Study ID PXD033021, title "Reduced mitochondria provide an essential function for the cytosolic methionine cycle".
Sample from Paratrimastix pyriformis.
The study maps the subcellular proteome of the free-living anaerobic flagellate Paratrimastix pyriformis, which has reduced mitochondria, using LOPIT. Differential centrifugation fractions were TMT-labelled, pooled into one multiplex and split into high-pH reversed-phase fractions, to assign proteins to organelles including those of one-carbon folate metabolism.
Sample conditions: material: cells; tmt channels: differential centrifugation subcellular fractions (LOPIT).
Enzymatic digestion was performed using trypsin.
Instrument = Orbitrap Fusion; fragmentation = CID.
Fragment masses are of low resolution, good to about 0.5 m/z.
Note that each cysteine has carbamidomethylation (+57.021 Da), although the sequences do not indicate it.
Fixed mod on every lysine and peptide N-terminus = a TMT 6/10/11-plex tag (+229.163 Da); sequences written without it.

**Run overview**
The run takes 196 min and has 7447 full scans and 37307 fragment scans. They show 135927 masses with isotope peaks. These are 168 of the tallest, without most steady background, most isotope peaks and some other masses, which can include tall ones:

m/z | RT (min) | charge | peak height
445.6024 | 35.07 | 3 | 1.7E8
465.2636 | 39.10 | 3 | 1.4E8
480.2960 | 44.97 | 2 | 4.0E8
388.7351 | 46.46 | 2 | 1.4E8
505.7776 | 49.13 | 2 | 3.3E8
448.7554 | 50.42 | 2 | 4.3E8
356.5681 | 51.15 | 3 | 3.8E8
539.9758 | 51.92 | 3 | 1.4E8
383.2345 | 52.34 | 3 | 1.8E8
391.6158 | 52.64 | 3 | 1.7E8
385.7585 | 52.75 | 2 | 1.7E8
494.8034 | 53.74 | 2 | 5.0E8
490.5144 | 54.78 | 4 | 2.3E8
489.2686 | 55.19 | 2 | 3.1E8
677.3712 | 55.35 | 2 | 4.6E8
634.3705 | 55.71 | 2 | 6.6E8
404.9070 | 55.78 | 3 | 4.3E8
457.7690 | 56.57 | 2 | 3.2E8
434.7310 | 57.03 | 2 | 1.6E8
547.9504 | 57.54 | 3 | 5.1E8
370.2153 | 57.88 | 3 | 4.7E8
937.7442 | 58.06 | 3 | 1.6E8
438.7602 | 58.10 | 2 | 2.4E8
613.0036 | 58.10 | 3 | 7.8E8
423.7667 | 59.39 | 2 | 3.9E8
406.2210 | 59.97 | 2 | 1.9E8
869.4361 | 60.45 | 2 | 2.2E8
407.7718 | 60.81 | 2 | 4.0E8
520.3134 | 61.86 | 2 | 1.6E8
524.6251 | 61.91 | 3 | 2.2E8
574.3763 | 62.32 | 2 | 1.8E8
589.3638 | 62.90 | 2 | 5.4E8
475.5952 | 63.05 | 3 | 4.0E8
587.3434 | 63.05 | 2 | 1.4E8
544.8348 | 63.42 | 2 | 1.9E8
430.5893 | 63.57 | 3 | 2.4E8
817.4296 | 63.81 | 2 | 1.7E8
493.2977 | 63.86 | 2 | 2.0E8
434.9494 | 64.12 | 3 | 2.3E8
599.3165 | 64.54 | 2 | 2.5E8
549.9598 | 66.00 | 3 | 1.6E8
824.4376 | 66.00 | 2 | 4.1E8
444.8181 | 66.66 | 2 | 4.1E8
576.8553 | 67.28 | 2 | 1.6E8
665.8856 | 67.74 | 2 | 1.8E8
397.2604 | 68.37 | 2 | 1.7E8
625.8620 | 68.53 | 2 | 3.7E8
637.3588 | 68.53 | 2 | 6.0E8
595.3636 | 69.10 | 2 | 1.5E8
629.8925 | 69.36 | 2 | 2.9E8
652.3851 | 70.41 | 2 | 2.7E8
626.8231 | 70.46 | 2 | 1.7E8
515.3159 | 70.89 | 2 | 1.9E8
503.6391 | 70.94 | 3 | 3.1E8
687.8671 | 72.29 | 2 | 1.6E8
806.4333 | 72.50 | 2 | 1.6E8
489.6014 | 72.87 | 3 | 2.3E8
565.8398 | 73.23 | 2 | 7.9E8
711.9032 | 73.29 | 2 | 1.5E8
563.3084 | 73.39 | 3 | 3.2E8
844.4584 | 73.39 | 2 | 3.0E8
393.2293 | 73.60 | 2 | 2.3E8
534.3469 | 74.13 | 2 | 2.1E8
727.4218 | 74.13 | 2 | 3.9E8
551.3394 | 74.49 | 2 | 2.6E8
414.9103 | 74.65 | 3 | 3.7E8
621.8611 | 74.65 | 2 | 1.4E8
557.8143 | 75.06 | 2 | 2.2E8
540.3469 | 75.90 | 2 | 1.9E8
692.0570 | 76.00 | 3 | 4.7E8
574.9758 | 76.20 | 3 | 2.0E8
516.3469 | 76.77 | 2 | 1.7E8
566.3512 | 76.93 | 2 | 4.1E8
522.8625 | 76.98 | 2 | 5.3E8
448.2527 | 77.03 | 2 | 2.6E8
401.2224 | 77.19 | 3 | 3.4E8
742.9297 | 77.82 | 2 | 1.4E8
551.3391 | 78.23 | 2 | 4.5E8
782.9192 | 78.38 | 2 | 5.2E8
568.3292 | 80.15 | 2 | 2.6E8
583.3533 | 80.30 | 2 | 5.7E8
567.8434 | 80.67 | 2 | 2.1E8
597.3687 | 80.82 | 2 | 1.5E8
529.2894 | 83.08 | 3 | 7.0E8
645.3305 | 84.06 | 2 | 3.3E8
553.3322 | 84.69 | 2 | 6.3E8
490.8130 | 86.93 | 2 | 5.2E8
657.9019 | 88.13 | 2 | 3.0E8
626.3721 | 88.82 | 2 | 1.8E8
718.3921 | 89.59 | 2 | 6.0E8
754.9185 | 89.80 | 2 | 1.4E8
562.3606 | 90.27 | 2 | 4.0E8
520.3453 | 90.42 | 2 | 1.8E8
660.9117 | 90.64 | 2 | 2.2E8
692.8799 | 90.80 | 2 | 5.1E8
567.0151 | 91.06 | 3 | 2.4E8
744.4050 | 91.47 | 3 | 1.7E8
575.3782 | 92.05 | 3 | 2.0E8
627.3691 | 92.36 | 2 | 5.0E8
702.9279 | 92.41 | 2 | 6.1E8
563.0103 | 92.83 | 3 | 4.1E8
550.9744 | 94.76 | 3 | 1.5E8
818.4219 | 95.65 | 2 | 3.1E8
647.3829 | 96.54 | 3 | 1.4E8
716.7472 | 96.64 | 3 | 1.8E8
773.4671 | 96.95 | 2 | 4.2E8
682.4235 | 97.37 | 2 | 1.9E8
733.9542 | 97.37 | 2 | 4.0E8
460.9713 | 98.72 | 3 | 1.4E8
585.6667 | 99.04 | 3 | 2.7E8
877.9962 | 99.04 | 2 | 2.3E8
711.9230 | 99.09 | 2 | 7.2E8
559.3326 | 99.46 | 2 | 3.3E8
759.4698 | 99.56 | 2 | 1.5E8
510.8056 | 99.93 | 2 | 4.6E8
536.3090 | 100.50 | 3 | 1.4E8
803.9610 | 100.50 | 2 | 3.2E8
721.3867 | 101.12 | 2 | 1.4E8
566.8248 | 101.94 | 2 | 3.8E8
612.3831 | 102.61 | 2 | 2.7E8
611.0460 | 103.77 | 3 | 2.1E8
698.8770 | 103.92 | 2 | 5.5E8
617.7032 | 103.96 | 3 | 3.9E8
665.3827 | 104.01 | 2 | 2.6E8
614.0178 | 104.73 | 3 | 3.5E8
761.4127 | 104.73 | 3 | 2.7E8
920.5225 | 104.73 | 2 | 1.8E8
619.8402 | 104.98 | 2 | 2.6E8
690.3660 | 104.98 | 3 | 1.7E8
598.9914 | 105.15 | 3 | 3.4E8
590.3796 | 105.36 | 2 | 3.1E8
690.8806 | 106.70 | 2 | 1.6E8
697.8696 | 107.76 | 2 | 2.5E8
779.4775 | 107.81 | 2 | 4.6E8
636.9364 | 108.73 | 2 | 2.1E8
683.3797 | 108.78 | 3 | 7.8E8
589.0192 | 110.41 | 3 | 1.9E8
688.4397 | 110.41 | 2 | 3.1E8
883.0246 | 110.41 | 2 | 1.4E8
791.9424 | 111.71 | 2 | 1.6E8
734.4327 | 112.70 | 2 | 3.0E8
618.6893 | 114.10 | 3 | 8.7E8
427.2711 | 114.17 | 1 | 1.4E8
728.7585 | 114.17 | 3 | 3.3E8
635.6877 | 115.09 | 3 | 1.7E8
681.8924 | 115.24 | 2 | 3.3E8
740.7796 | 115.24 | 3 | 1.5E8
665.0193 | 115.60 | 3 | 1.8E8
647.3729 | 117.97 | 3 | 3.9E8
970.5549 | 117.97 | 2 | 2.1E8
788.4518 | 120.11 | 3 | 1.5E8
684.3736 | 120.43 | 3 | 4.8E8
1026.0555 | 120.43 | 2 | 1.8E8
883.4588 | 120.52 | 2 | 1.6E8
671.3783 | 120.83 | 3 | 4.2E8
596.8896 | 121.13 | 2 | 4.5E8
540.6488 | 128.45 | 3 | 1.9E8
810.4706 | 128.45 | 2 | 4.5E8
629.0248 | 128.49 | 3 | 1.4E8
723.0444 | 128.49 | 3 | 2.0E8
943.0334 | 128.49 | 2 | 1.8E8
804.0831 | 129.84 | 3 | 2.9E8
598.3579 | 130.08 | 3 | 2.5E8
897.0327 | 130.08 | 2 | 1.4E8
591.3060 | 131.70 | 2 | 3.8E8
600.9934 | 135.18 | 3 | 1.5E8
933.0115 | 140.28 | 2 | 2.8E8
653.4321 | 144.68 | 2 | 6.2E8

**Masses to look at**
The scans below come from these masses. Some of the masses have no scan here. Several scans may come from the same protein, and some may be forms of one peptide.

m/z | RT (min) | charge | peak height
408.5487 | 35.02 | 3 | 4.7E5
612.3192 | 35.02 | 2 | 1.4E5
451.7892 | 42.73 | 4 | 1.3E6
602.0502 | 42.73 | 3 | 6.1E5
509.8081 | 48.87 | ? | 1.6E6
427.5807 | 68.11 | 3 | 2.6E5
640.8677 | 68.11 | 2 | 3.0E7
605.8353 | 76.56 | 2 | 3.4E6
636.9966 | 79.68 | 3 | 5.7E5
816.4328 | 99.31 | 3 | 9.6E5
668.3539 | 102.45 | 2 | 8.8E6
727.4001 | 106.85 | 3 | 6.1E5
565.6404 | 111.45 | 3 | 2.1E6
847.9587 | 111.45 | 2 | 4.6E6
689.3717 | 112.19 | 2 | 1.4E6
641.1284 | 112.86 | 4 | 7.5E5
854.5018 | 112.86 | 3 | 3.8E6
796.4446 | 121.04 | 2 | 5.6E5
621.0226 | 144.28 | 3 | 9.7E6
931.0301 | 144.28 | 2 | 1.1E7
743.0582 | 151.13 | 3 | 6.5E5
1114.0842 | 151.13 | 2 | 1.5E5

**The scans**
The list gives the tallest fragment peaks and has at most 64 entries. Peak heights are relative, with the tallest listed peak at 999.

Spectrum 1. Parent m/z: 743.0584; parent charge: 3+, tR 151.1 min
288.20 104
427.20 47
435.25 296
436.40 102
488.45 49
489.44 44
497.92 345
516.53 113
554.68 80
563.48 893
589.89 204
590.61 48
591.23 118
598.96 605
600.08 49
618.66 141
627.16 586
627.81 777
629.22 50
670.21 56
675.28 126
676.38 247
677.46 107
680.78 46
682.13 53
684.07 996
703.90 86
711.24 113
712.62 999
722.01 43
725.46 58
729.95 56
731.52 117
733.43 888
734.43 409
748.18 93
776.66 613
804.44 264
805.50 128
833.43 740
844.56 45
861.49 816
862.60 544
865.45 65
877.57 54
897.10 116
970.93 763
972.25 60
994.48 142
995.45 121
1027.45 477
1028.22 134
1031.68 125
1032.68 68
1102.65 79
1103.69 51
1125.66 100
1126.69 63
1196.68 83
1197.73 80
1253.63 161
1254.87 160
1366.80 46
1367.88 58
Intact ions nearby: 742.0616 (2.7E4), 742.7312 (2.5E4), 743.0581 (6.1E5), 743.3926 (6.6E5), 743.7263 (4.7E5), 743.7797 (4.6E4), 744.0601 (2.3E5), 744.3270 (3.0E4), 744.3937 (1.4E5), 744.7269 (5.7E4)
First choice: FTICNEMAGLGAGIQFIR
Certainty: high
Source protein: Sam50 (M4QSX0)
Assigned peaks: 288.20 (y2) | 435.25 (y3) | 676.38 (y5) | 733.43 (y6) | 804.44 (y7) | 861.49 (y8) | 1031.68 (y10) | 516.53 (y10++) | 1102.65 (y11) | 682.13 (y13++) | 591.23 (b3) | 865.45 (b5) | 994.48 (b6) | 497.92 (b6++) | 1125.66 (b7) | 1196.68 (b8) | 598.96 (b8++) | 1253.63 (b9) | 627.16 (b9++) | 1366.80 (b10) | 684.07 (b10++) | 712.62 (b11++) | 748.18 (b12++) | 776.66 (b13++) | 897.10 (b15++) | 970.93 (b16++) | 1027.45 (b17++) | 844.56 (y8-NH3) | 729.95 (y14-H2O++) | 675.28 (b10-H2O++ or b10-NH3++) | 436.40 (y3 iso1) | 677.46 (y5 iso1) | 734.43 (y6 iso1) | 805.50 (y7 iso1) | 862.60 (y8 iso1) | 1032.68 (y10 iso1) | 1103.69 (y11 iso1) | 1126.69 (b7 iso1)

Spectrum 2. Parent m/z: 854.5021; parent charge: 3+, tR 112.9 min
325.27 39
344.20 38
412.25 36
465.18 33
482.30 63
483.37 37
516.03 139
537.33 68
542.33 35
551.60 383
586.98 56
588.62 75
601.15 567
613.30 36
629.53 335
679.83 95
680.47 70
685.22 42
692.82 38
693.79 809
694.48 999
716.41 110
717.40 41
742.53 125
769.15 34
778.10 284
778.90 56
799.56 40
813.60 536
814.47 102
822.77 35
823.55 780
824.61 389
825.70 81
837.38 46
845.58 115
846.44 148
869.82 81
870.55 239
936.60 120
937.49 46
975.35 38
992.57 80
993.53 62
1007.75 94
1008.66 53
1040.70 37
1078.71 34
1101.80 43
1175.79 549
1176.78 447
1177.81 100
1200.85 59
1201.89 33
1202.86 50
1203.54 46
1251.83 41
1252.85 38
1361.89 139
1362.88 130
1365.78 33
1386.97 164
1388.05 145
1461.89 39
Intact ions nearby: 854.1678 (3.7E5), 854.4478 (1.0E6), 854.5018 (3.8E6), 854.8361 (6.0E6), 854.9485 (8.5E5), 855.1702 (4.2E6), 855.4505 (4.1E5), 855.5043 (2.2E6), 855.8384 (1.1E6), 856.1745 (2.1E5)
First choice: KSPTGTAVGEPAAIPIMPLPR
Certainty: high
Source protein: Sam50 (M4QSX0)
Assigned peaks: 482.30 (y4) | 613.30 (y5) | 823.55 (y7) | 936.60 (y8) | 1007.75 (y9) | 1078.71 (y10) | 1175.79 (y11) | 588.62 (y11++) | 1361.89 (y13) | 845.58 (y17++) | 516.03 (b6++) | 1101.80 (b7) | 551.60 (b7++) | 1200.85 (b8) | 601.15 (b8++) | 629.53 (b9++) | 1386.97 (b10) | 693.79 (b10++) | 742.53 (b11++) | 778.10 (b12++) | 813.60 (b13++) | 975.35 (b16++) | 1040.70 (b17++) | 769.15 (b12-H2O++) | 824.61 (y7 iso1) | 937.49 (y8 iso1) | 1008.66 (y9 iso1) | 1176.78 (y11 iso1) | 1201.89 (b8 iso1) | 1362.88 (y13 iso1) | 1388.05 (b10 iso1)

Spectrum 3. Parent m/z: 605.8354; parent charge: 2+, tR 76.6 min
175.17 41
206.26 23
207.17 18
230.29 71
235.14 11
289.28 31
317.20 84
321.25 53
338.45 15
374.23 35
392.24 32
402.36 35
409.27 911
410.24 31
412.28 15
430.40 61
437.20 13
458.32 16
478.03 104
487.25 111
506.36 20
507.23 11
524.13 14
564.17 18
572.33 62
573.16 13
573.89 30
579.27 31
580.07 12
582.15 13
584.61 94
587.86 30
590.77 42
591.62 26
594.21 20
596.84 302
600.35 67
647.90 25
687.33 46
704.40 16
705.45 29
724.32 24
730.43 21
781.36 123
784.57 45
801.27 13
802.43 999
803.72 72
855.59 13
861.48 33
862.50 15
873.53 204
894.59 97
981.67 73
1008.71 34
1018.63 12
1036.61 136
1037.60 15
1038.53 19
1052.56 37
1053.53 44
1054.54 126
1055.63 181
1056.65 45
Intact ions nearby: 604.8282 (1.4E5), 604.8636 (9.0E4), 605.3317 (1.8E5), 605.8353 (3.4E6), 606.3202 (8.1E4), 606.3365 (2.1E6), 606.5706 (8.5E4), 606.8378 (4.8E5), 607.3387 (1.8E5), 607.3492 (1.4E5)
First choice: SLGISDAYR
Certainty: high
Source protein: Protein kinase domain-containing protein (PAPYR_5053, A0ABQ8UNV1)
Assigned peaks: 175.17 (y1) | 409.27 (y3) | 724.32 (y6) | 781.36 (y7) | 894.59 (y8) | 317.20 (b1) | 430.40 (b2) | 487.25 (b3) | 600.35 (b4) | 687.33 (b5) | 802.43 (b6) | 873.53 (b7) | 1036.61 (b8) | 321.25 (y2-NH3) | 392.24 (y3-NH3) | 784.57 (b6-H2O) | 289.28 (a1) | 402.36 (a2) | 572.33 (a4) | 596.84 (p-H2O++) | 410.24 (y3 iso1) | 1037.60 (b8 iso1)

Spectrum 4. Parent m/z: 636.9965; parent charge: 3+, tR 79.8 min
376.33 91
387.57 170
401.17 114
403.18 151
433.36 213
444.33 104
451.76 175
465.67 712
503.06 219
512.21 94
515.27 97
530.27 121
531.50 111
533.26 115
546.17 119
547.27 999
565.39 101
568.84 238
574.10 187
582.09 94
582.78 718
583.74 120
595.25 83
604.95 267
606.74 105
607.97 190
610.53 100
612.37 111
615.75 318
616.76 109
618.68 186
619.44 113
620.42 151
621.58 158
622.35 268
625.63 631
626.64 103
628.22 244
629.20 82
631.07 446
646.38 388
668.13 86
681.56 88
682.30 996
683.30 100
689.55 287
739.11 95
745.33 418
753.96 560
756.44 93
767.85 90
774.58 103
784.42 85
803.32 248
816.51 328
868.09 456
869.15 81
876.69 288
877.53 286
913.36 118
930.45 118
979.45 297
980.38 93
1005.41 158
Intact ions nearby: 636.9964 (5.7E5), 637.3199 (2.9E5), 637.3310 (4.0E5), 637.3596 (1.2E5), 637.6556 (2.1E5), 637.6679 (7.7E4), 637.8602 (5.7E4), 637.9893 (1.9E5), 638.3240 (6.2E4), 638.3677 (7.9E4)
First choice: RQTWEYAVNEVER
Certainty: high
Source protein: UvrD-like helicase ATP-binding domain-containing protein (PAPYR_7829, A0ABQ8UC03)
Assigned peaks: 403.18 (y3) | 646.38 (y5) | 745.33 (y6) | 816.51 (y7) | 979.45 (y8) | 930.45 (b5) | 465.67 (b5++) | 547.27 (b6++) | 582.78 (b7++) | 753.96 (b10++) | 868.09 (b12++) | 689.55 (b9++ or y11-H2O++) | 631.07 (p-H2O+++) | 980.38 (y8 iso1)

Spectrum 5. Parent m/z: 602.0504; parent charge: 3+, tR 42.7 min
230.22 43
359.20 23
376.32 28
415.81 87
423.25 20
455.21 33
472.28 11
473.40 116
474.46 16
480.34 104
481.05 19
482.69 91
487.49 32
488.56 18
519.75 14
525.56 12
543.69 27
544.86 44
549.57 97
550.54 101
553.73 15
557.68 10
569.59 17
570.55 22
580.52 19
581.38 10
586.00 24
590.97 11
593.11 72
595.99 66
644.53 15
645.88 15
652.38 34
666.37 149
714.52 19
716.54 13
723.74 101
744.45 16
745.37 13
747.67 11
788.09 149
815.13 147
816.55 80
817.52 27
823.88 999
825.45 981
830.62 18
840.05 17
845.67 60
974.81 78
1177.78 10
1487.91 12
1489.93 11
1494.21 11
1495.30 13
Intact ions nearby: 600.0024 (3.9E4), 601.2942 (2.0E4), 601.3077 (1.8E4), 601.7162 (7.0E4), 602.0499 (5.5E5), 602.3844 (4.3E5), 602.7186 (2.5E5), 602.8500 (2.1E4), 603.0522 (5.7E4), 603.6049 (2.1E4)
First choice: EKEEKPK
Certainty: high
Source protein: Alpha/beta-glucosidase agdc (PAPYR_7797, A0ABQ8UG69)
Assigned peaks: 376.32 (y1) | 473.40 (y2) | 415.81 (y3++) | 480.34 (y4++) | 544.86 (y5++) | 723.74 (y6++) | 482.69 (y6+++) | 845.67 (b3) | 423.25 (b3++) | 974.81 (b4) | 666.37 (b5++) | 474.46 (y2 iso1)

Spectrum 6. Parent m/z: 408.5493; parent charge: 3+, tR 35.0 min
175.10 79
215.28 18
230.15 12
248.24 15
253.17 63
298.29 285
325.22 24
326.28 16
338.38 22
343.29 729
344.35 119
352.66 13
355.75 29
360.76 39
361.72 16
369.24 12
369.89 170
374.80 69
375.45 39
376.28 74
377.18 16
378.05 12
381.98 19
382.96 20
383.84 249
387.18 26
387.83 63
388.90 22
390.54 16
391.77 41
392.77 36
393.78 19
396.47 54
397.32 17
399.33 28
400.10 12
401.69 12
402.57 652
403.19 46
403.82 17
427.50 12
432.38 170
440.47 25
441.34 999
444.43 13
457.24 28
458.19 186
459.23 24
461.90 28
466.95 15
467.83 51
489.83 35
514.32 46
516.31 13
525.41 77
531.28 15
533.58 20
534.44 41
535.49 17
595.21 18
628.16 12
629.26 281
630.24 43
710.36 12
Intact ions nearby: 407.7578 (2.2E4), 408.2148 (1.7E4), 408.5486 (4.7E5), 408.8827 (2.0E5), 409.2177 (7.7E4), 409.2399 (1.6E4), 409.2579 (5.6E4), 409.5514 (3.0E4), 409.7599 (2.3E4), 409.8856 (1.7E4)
First choice: NIGDHDPAR
Certainty: high
Source protein: Alpha/beta-glucosidase agdc (PAPYR_7797, A0ABQ8UG69)
Assigned peaks: 175.10 (y1) | 343.29 (y3) | 458.19 (y4) | 298.29 (y5++) | 355.75 (y6++) | 457.24 (b2) | 514.32 (b3) | 629.26 (b4) | 383.84 (b5++) | 489.83 (b7++) | 525.41 (b8++) | 325.22 (y3-H2O) | 432.38 (b6-H2O++ or y8-NH3++) | 402.57 (p-H2O+++) | 459.23 (y4 iso1) | 630.24 (b4 iso1)

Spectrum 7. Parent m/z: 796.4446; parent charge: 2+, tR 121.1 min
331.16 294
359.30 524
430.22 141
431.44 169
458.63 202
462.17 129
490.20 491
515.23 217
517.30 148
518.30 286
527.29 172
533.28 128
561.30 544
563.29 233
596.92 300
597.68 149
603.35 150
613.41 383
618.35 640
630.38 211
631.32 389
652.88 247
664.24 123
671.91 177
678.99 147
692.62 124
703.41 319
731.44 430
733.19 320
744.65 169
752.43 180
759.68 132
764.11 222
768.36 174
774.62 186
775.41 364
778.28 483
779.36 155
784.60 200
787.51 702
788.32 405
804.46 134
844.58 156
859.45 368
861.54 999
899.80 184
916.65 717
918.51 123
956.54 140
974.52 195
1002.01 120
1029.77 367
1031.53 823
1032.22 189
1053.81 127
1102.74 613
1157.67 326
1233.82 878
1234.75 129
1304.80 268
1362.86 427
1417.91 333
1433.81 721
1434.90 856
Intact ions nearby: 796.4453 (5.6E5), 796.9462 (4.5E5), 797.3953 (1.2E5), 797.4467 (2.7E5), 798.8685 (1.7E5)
Relative to scan 1, the neutral mass is about 635.28 Da lighter. Recurring here: that scan's y6, y7, y8, y10 and y11. Shifted by that mass: that scan's b6 to 359.30 (b1 here), b7 to 490.20 (b2 here), b8 to 561.30 (b3 here), b9 to 618.35 (b4 here), b10 to 731.44 (b5 here).
First choice: EMAGLGAGIQFIR
Certainty: high
Source protein: Sam50 (M4QSX0)
Assigned peaks: 563.29 (y4) | 733.19 (y6) | 804.46 (y7) | 861.54 (y8) | 431.44 (y8++) | 974.52 (y9) | 1031.53 (y10) | 1102.74 (y11) | 1233.82 (y12) | 359.30 (b1) | 490.20 (b2) | 561.30 (b3) | 618.35 (b4) | 731.44 (b5) | 859.45 (b7) | 916.65 (b8) | 1029.77 (b9) | 1157.67 (b10) | 1304.80 (b11) | 1417.91 (b12) | 844.58 (y8-NH3) | 331.16 (a1) | 462.17 (a2) | 533.28 (a3) | 703.41 (a5) | 787.51 (p-H2O++) | 1234.75 (y12 iso1)

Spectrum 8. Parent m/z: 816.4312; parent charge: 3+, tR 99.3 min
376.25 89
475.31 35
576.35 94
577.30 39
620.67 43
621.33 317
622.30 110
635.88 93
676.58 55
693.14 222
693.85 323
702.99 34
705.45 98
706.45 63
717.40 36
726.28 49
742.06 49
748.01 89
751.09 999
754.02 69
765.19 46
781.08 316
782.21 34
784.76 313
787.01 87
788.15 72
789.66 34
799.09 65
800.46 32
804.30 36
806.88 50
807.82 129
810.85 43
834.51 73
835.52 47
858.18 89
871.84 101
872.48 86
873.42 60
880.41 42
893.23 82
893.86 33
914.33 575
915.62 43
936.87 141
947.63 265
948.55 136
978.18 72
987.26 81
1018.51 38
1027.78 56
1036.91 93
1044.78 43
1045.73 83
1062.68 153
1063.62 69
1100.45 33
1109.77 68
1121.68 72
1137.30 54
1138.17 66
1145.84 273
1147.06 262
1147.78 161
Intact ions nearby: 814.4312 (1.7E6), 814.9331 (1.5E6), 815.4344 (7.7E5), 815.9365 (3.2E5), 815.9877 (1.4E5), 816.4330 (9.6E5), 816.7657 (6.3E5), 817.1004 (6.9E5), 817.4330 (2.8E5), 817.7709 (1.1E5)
First choice: EFDYKEDDIEETVK
Certainty: high
Source protein: Alpha/beta-glucosidase agdc (PAPYR_7797, A0ABQ8UG69)
Assigned peaks: 376.25 (y1) | 475.31 (y2) | 576.35 (y3) | 705.45 (y4) | 834.51 (y5) | 947.63 (y6) | 1062.68 (y7) | 914.33 (y11++) | 621.33 (b3) | 635.88 (b6++) | 693.85 (b7++) | 751.09 (b8++) | 807.82 (b9++) | 871.84 (b10++) | 936.87 (b11++) | 987.26 (b12++) | 577.30 (y3 iso1) | 622.30 (b3 iso1) | 835.52 (y5 iso1) | 948.55 (y6 iso1) | 1063.62 (y7 iso1)

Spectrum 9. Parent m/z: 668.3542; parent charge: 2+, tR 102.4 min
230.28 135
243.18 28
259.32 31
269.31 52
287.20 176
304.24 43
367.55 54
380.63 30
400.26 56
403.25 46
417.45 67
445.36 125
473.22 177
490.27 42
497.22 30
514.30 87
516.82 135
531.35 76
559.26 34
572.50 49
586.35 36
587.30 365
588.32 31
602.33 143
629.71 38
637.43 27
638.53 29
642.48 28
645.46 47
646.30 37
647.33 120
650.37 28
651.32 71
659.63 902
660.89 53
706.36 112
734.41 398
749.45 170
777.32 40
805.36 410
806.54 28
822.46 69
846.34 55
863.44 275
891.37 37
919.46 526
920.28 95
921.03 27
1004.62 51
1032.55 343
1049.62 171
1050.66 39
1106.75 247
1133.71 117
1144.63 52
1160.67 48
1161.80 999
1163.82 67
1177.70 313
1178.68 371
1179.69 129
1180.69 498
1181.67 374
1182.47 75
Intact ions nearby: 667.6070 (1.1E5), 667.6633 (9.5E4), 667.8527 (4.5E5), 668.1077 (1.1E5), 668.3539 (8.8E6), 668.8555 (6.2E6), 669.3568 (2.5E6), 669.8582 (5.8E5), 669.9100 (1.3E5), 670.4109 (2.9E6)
First choice: GWNFANLER
Certainty: high
Source protein: Alpha/beta-glucosidase agdc (PAPYR_7797, A0ABQ8UG69)
Assigned peaks: 304.24 (y2) | 531.35 (y4) | 602.33 (y5) | 749.45 (y6) | 863.44 (y7) | 1049.62 (y8) | 287.20 (b1) | 473.22 (b2) | 587.30 (b3) | 734.41 (b4) | 805.36 (b5) | 919.46 (b6) | 1032.55 (b7) | 400.26 (y3-NH3) | 514.30 (y4-NH3) | 846.34 (y7-NH3) | 1144.63 (b8-NH3) | 259.32 (a1) | 445.36 (a2) | 559.26 (a3) | 706.36 (a4) | 1004.62 (a7) | 659.63 (p-H2O++) | 588.32 (b3 iso1) | 806.54 (b5 iso1) | 920.28 (b6 iso1) | 1050.66 (y8 iso1)

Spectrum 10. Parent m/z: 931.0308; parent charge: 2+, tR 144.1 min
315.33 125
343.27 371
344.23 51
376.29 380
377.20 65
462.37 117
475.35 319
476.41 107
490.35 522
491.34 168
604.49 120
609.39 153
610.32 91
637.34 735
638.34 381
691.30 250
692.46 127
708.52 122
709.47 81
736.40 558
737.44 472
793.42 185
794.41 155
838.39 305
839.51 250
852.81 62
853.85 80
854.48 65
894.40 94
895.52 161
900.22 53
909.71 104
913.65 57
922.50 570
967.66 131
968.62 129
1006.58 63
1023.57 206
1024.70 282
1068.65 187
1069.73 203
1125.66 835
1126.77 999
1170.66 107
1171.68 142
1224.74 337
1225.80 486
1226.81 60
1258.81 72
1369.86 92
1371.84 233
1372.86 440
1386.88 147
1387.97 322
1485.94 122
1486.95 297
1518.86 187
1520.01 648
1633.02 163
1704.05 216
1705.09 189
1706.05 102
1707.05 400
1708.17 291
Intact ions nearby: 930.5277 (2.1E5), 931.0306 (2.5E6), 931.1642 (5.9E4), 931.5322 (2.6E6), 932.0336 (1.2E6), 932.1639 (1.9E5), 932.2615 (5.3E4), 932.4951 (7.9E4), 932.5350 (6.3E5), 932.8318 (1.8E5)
First choice: LFFVGTEFSEVK
Certainty: high
Source protein: Alpha/beta-glucosidase agdc (PAPYR_7797, A0ABQ8UG69)
Assigned peaks: 376.29 (y1) | 475.35 (y2) | 604.49 (y3) | 691.30 (y4) | 838.39 (y5) | 967.66 (y6) | 1068.65 (y7) | 1125.66 (y8) | 1224.74 (y9) | 1371.84 (y10) | 1518.86 (y11) | 343.27 (b1) | 490.35 (b2) | 637.34 (b3) | 736.40 (b4) | 793.42 (b5) | 894.40 (b6) | 1023.57 (b7) | 1170.66 (b8) | 1386.88 (b10) | 1485.94 (b11) | 1006.58 (b7-NH3) | 315.33 (a1) | 462.37 (a2) | 609.39 (a3) | 708.52 (a4) | 922.50 (p-H2O++) | 377.20 (y1 iso1) | 476.41 (y2 iso1) | 491.34 (b2 iso1) | 638.34 (b3 iso1) | 692.46 (y4 iso1)

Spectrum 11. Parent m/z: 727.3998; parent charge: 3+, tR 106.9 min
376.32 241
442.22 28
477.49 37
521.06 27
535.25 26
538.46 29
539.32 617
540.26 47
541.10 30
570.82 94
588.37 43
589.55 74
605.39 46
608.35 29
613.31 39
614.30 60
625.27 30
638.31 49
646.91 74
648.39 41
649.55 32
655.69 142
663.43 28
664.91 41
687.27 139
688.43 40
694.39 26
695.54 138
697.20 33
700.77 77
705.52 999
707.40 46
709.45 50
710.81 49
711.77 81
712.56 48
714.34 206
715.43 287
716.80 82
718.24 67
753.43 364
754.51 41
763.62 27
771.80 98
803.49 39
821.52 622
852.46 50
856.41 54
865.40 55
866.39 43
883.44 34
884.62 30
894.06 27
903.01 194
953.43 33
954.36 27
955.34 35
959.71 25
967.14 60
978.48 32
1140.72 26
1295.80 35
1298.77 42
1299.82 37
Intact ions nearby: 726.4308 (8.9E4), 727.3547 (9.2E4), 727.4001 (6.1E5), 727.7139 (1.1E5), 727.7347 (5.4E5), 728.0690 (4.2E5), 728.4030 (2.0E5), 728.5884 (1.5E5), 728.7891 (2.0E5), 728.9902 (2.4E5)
First choice: SEQIPVADASTVDVYK
Certainty: high
Source protein: UvrD-like helicase ATP-binding domain-containing protein (PAPYR_7829, A0ABQ8UC03)
Assigned peaks: 376.32 (y1) | 539.32 (y2) | 638.31 (y3) | 753.43 (y4) | 852.46 (y5) | 687.27 (b4) | 883.44 (b6) | 535.25 (b8++) | 1140.72 (b9) | 570.82 (b9++) | 664.91 (b11++) | 714.34 (b12++) | 771.80 (b13++) | 821.52 (b14++) | 903.01 (b15++) | 655.69 (b11-H2O++) | 705.52 (b12-H2O++) | 540.26 (y2 iso1) | 688.43 (b4 iso1) | 754.51 (y4 iso1)

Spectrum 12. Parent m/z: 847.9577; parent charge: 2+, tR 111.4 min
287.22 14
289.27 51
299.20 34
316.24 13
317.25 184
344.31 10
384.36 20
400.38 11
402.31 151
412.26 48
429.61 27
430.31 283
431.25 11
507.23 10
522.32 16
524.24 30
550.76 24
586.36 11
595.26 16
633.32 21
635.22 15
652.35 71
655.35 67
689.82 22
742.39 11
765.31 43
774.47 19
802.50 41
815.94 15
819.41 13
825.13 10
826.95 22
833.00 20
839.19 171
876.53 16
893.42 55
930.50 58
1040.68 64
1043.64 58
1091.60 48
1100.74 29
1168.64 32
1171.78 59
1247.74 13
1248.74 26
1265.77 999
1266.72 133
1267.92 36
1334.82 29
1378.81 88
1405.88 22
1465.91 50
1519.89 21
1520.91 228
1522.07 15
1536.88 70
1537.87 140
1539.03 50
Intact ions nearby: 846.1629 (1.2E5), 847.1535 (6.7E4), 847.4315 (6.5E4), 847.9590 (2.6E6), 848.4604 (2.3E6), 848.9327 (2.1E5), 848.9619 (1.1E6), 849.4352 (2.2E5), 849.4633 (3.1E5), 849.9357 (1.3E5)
First choice: SIPQFQLGAYADR
Certainty: high
Source protein: Sam50 (M4QSX0)
Assigned peaks: 524.24 (y4) | 652.35 (y6) | 765.31 (y7) | 893.42 (y8) | 1040.68 (y9) | 1168.64 (y10) | 1265.77 (y11) | 633.32 (y11++) | 1378.81 (y12) | 689.82 (y12++) | 317.25 (b1) | 430.31 (b2) | 655.35 (b4) | 802.50 (b5) | 930.50 (b6) | 1043.64 (b7) | 1100.74 (b8) | 1171.78 (b9) | 1334.82 (b10) | 1405.88 (b11) | 1520.91 (b12) | 1248.74 (y11-NH3) | 412.26 (b2-H2O) | 289.27 (a1) | 402.31 (a2) | 839.19 (p-H2O++) | 431.25 (b2 iso1) | 1266.72 (y11 iso1) | 1522.07 (b12 iso1)

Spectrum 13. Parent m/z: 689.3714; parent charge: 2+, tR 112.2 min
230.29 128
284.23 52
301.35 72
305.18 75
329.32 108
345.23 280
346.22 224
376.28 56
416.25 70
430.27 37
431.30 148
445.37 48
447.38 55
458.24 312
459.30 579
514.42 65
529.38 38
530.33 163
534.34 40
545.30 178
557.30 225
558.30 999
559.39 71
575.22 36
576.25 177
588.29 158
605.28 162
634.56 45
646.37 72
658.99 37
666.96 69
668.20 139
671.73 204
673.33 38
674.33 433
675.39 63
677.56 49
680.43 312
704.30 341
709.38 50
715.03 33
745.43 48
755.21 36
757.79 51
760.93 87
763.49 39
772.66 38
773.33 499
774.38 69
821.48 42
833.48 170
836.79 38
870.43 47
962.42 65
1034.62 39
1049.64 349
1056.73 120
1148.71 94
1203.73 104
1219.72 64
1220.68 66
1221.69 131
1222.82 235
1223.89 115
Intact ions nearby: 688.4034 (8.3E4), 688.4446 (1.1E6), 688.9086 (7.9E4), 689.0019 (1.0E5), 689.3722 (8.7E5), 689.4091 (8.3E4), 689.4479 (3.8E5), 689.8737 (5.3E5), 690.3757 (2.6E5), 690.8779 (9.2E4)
First choice: VSEEVPWFR
Certainty: high
Source protein: Protein kinase domain-containing protein (PAPYR_5053, A0ABQ8UNV1)
Assigned peaks: 605.28 (y4) | 704.30 (y5) | 833.48 (y6) | 962.42 (y7) | 1049.64 (y8) | 329.32 (b1) | 416.25 (b2) | 545.30 (b3) | 674.33 (b4) | 773.33 (b5) | 870.43 (b6) | 1056.73 (b7) | 1203.73 (b8) | 305.18 (y2-NH3) | 588.29 (y4-NH3) | 301.35 (a1) | 646.37 (a4) | 745.43 (a5) | 680.43 (p-H2O++) | 675.39 (b4 iso1) | 774.38 (b5 iso1)

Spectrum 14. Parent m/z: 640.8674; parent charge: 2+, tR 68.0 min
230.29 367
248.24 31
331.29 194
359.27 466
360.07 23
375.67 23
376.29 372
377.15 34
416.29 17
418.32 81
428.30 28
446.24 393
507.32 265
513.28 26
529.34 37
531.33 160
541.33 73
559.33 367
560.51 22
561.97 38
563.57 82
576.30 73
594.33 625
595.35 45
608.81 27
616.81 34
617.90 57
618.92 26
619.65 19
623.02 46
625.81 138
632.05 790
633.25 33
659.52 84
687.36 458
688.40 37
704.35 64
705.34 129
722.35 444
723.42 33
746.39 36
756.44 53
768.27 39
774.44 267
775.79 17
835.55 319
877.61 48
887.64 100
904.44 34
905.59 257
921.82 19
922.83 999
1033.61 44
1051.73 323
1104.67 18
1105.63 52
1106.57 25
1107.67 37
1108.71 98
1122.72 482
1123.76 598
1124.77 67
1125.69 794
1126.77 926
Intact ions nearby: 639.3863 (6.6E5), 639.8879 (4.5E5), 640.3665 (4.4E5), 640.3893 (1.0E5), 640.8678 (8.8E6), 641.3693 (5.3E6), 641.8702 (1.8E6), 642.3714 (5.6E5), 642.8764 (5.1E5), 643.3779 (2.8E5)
First choice: ESLQSMK
Certainty: high
Source protein: Alpha/beta-glucosidase agdc (PAPYR_7797, A0ABQ8UG69)
Assigned peaks: 376.29 (y1) | 507.32 (y2) | 594.33 (y3) | 722.35 (y4) | 835.55 (y5) | 359.27 (b1) | 446.24 (b2) | 559.33 (b3) | 687.36 (b4) | 774.44 (b5) | 576.30 (y3-H2O) | 704.35 (y4-H2O) | 705.34 (y4-NH3) | 904.44 (y6-H2O) | 428.30 (b2-H2O) | 541.33 (b3-H2O) | 756.44 (b5-H2O) | 331.29 (a1) | 531.33 (a3) | 746.39 (a5) | 418.32 (a2 or y5++) | 905.59 (b6 or y6-NH3) | 632.05 (p-H2O++) | 377.15 (y1 iso1) | 560.51 (b3 iso1) | 595.35 (y3 iso1) | 688.40 (b4 iso1) | 723.42 (y4 iso1)

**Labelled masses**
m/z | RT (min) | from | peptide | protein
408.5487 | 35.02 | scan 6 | NIGDHDPAR | Alpha/beta-glucosidase agdc (A0ABQ8UG69)
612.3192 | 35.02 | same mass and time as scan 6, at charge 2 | NIGDHDPAR | Alpha/beta-glucosidase agdc (A0ABQ8UG69)
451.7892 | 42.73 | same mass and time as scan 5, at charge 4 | EKEEKPK | Alpha/beta-glucosidase agdc (A0ABQ8UG69)
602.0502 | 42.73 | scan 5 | EKEEKPK | Alpha/beta-glucosidase agdc (A0ABQ8UG69)
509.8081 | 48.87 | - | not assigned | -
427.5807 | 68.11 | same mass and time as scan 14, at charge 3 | ESLQSMK | Alpha/beta-glucosidase agdc (A0ABQ8UG69)
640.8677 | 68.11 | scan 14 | ESLQSMK | Alpha/beta-glucosidase agdc (A0ABQ8UG69)
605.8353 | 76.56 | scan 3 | SLGISDAYR | Protein kinase domain-containing protein (A0ABQ8UNV1)
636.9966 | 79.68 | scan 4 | RQTWEYAVNEVER | UvrD-like helicase ATP-binding domain-containing protein (A0ABQ8UC03)
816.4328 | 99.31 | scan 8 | EFDYKEDDIEETVK | Alpha/beta-glucosidase agdc (A0ABQ8UG69)
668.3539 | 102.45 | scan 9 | GWNFANLER | Alpha/beta-glucosidase agdc (A0ABQ8UG69)
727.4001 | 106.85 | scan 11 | SEQIPVADASTVDVYK | UvrD-like helicase ATP-binding domain-containing protein (A0ABQ8UC03)
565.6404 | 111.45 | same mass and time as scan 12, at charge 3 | SIPQFQLGAYADR | Sam50 (M4QSX0)
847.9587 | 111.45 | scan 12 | SIPQFQLGAYADR | Sam50 (M4QSX0)
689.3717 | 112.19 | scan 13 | VSEEVPWFR | Protein kinase domain-containing protein (A0ABQ8UNV1)
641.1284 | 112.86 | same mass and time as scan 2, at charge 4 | KSPTGTAVGEPAAIPIMPLPR | Sam50 (M4QSX0)
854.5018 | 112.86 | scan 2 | KSPTGTAVGEPAAIPIMPLPR | Sam50 (M4QSX0)
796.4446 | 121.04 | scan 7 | EMAGLGAGIQFIR | Sam50 (M4QSX0)
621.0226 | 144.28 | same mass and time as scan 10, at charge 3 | LFFVGTEFSEVK | Alpha/beta-glucosidase agdc (A0ABQ8UG69)
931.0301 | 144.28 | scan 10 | LFFVGTEFSEVK | Alpha/beta-glucosidase agdc (A0ABQ8UG69)
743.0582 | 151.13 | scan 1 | FTICNEMAGLGAGIQFIR | Sam50 (M4QSX0)
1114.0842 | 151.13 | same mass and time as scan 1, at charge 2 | FTICNEMAGLGAGIQFIR | Sam50 (M4QSX0)

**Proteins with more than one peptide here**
- Scans 1, 2, 7 and 12: 4 peptides of Sam50 (M4QSX0). These scans cover residues 99-111, 276-296 and 328-345 of its 513 residues.
- Scans 3 and 13: 2 peptides of Protein kinase domain-containing protein (PAPYR_5053, A0ABQ8UNV1). These scans cover residues 305-313 and 317-325 of its 548 residues.
- Scans 4 and 11: 2 peptides of UvrD-like helicase ATP-binding domain-containing protein (PAPYR_7829, A0ABQ8UC03). These scans cover residues 95-110 and 124-136 of its 1579 residues.
- Scans 5, 6, 8, 9, 10 and 14: 6 peptides of Alpha/beta-glucosidase agdc (PAPYR_7797, A0ABQ8UG69). These scans cover residues 78-89, 95-103, 201-209, 286-299, 350-356 and 479-485 of its 619 residues.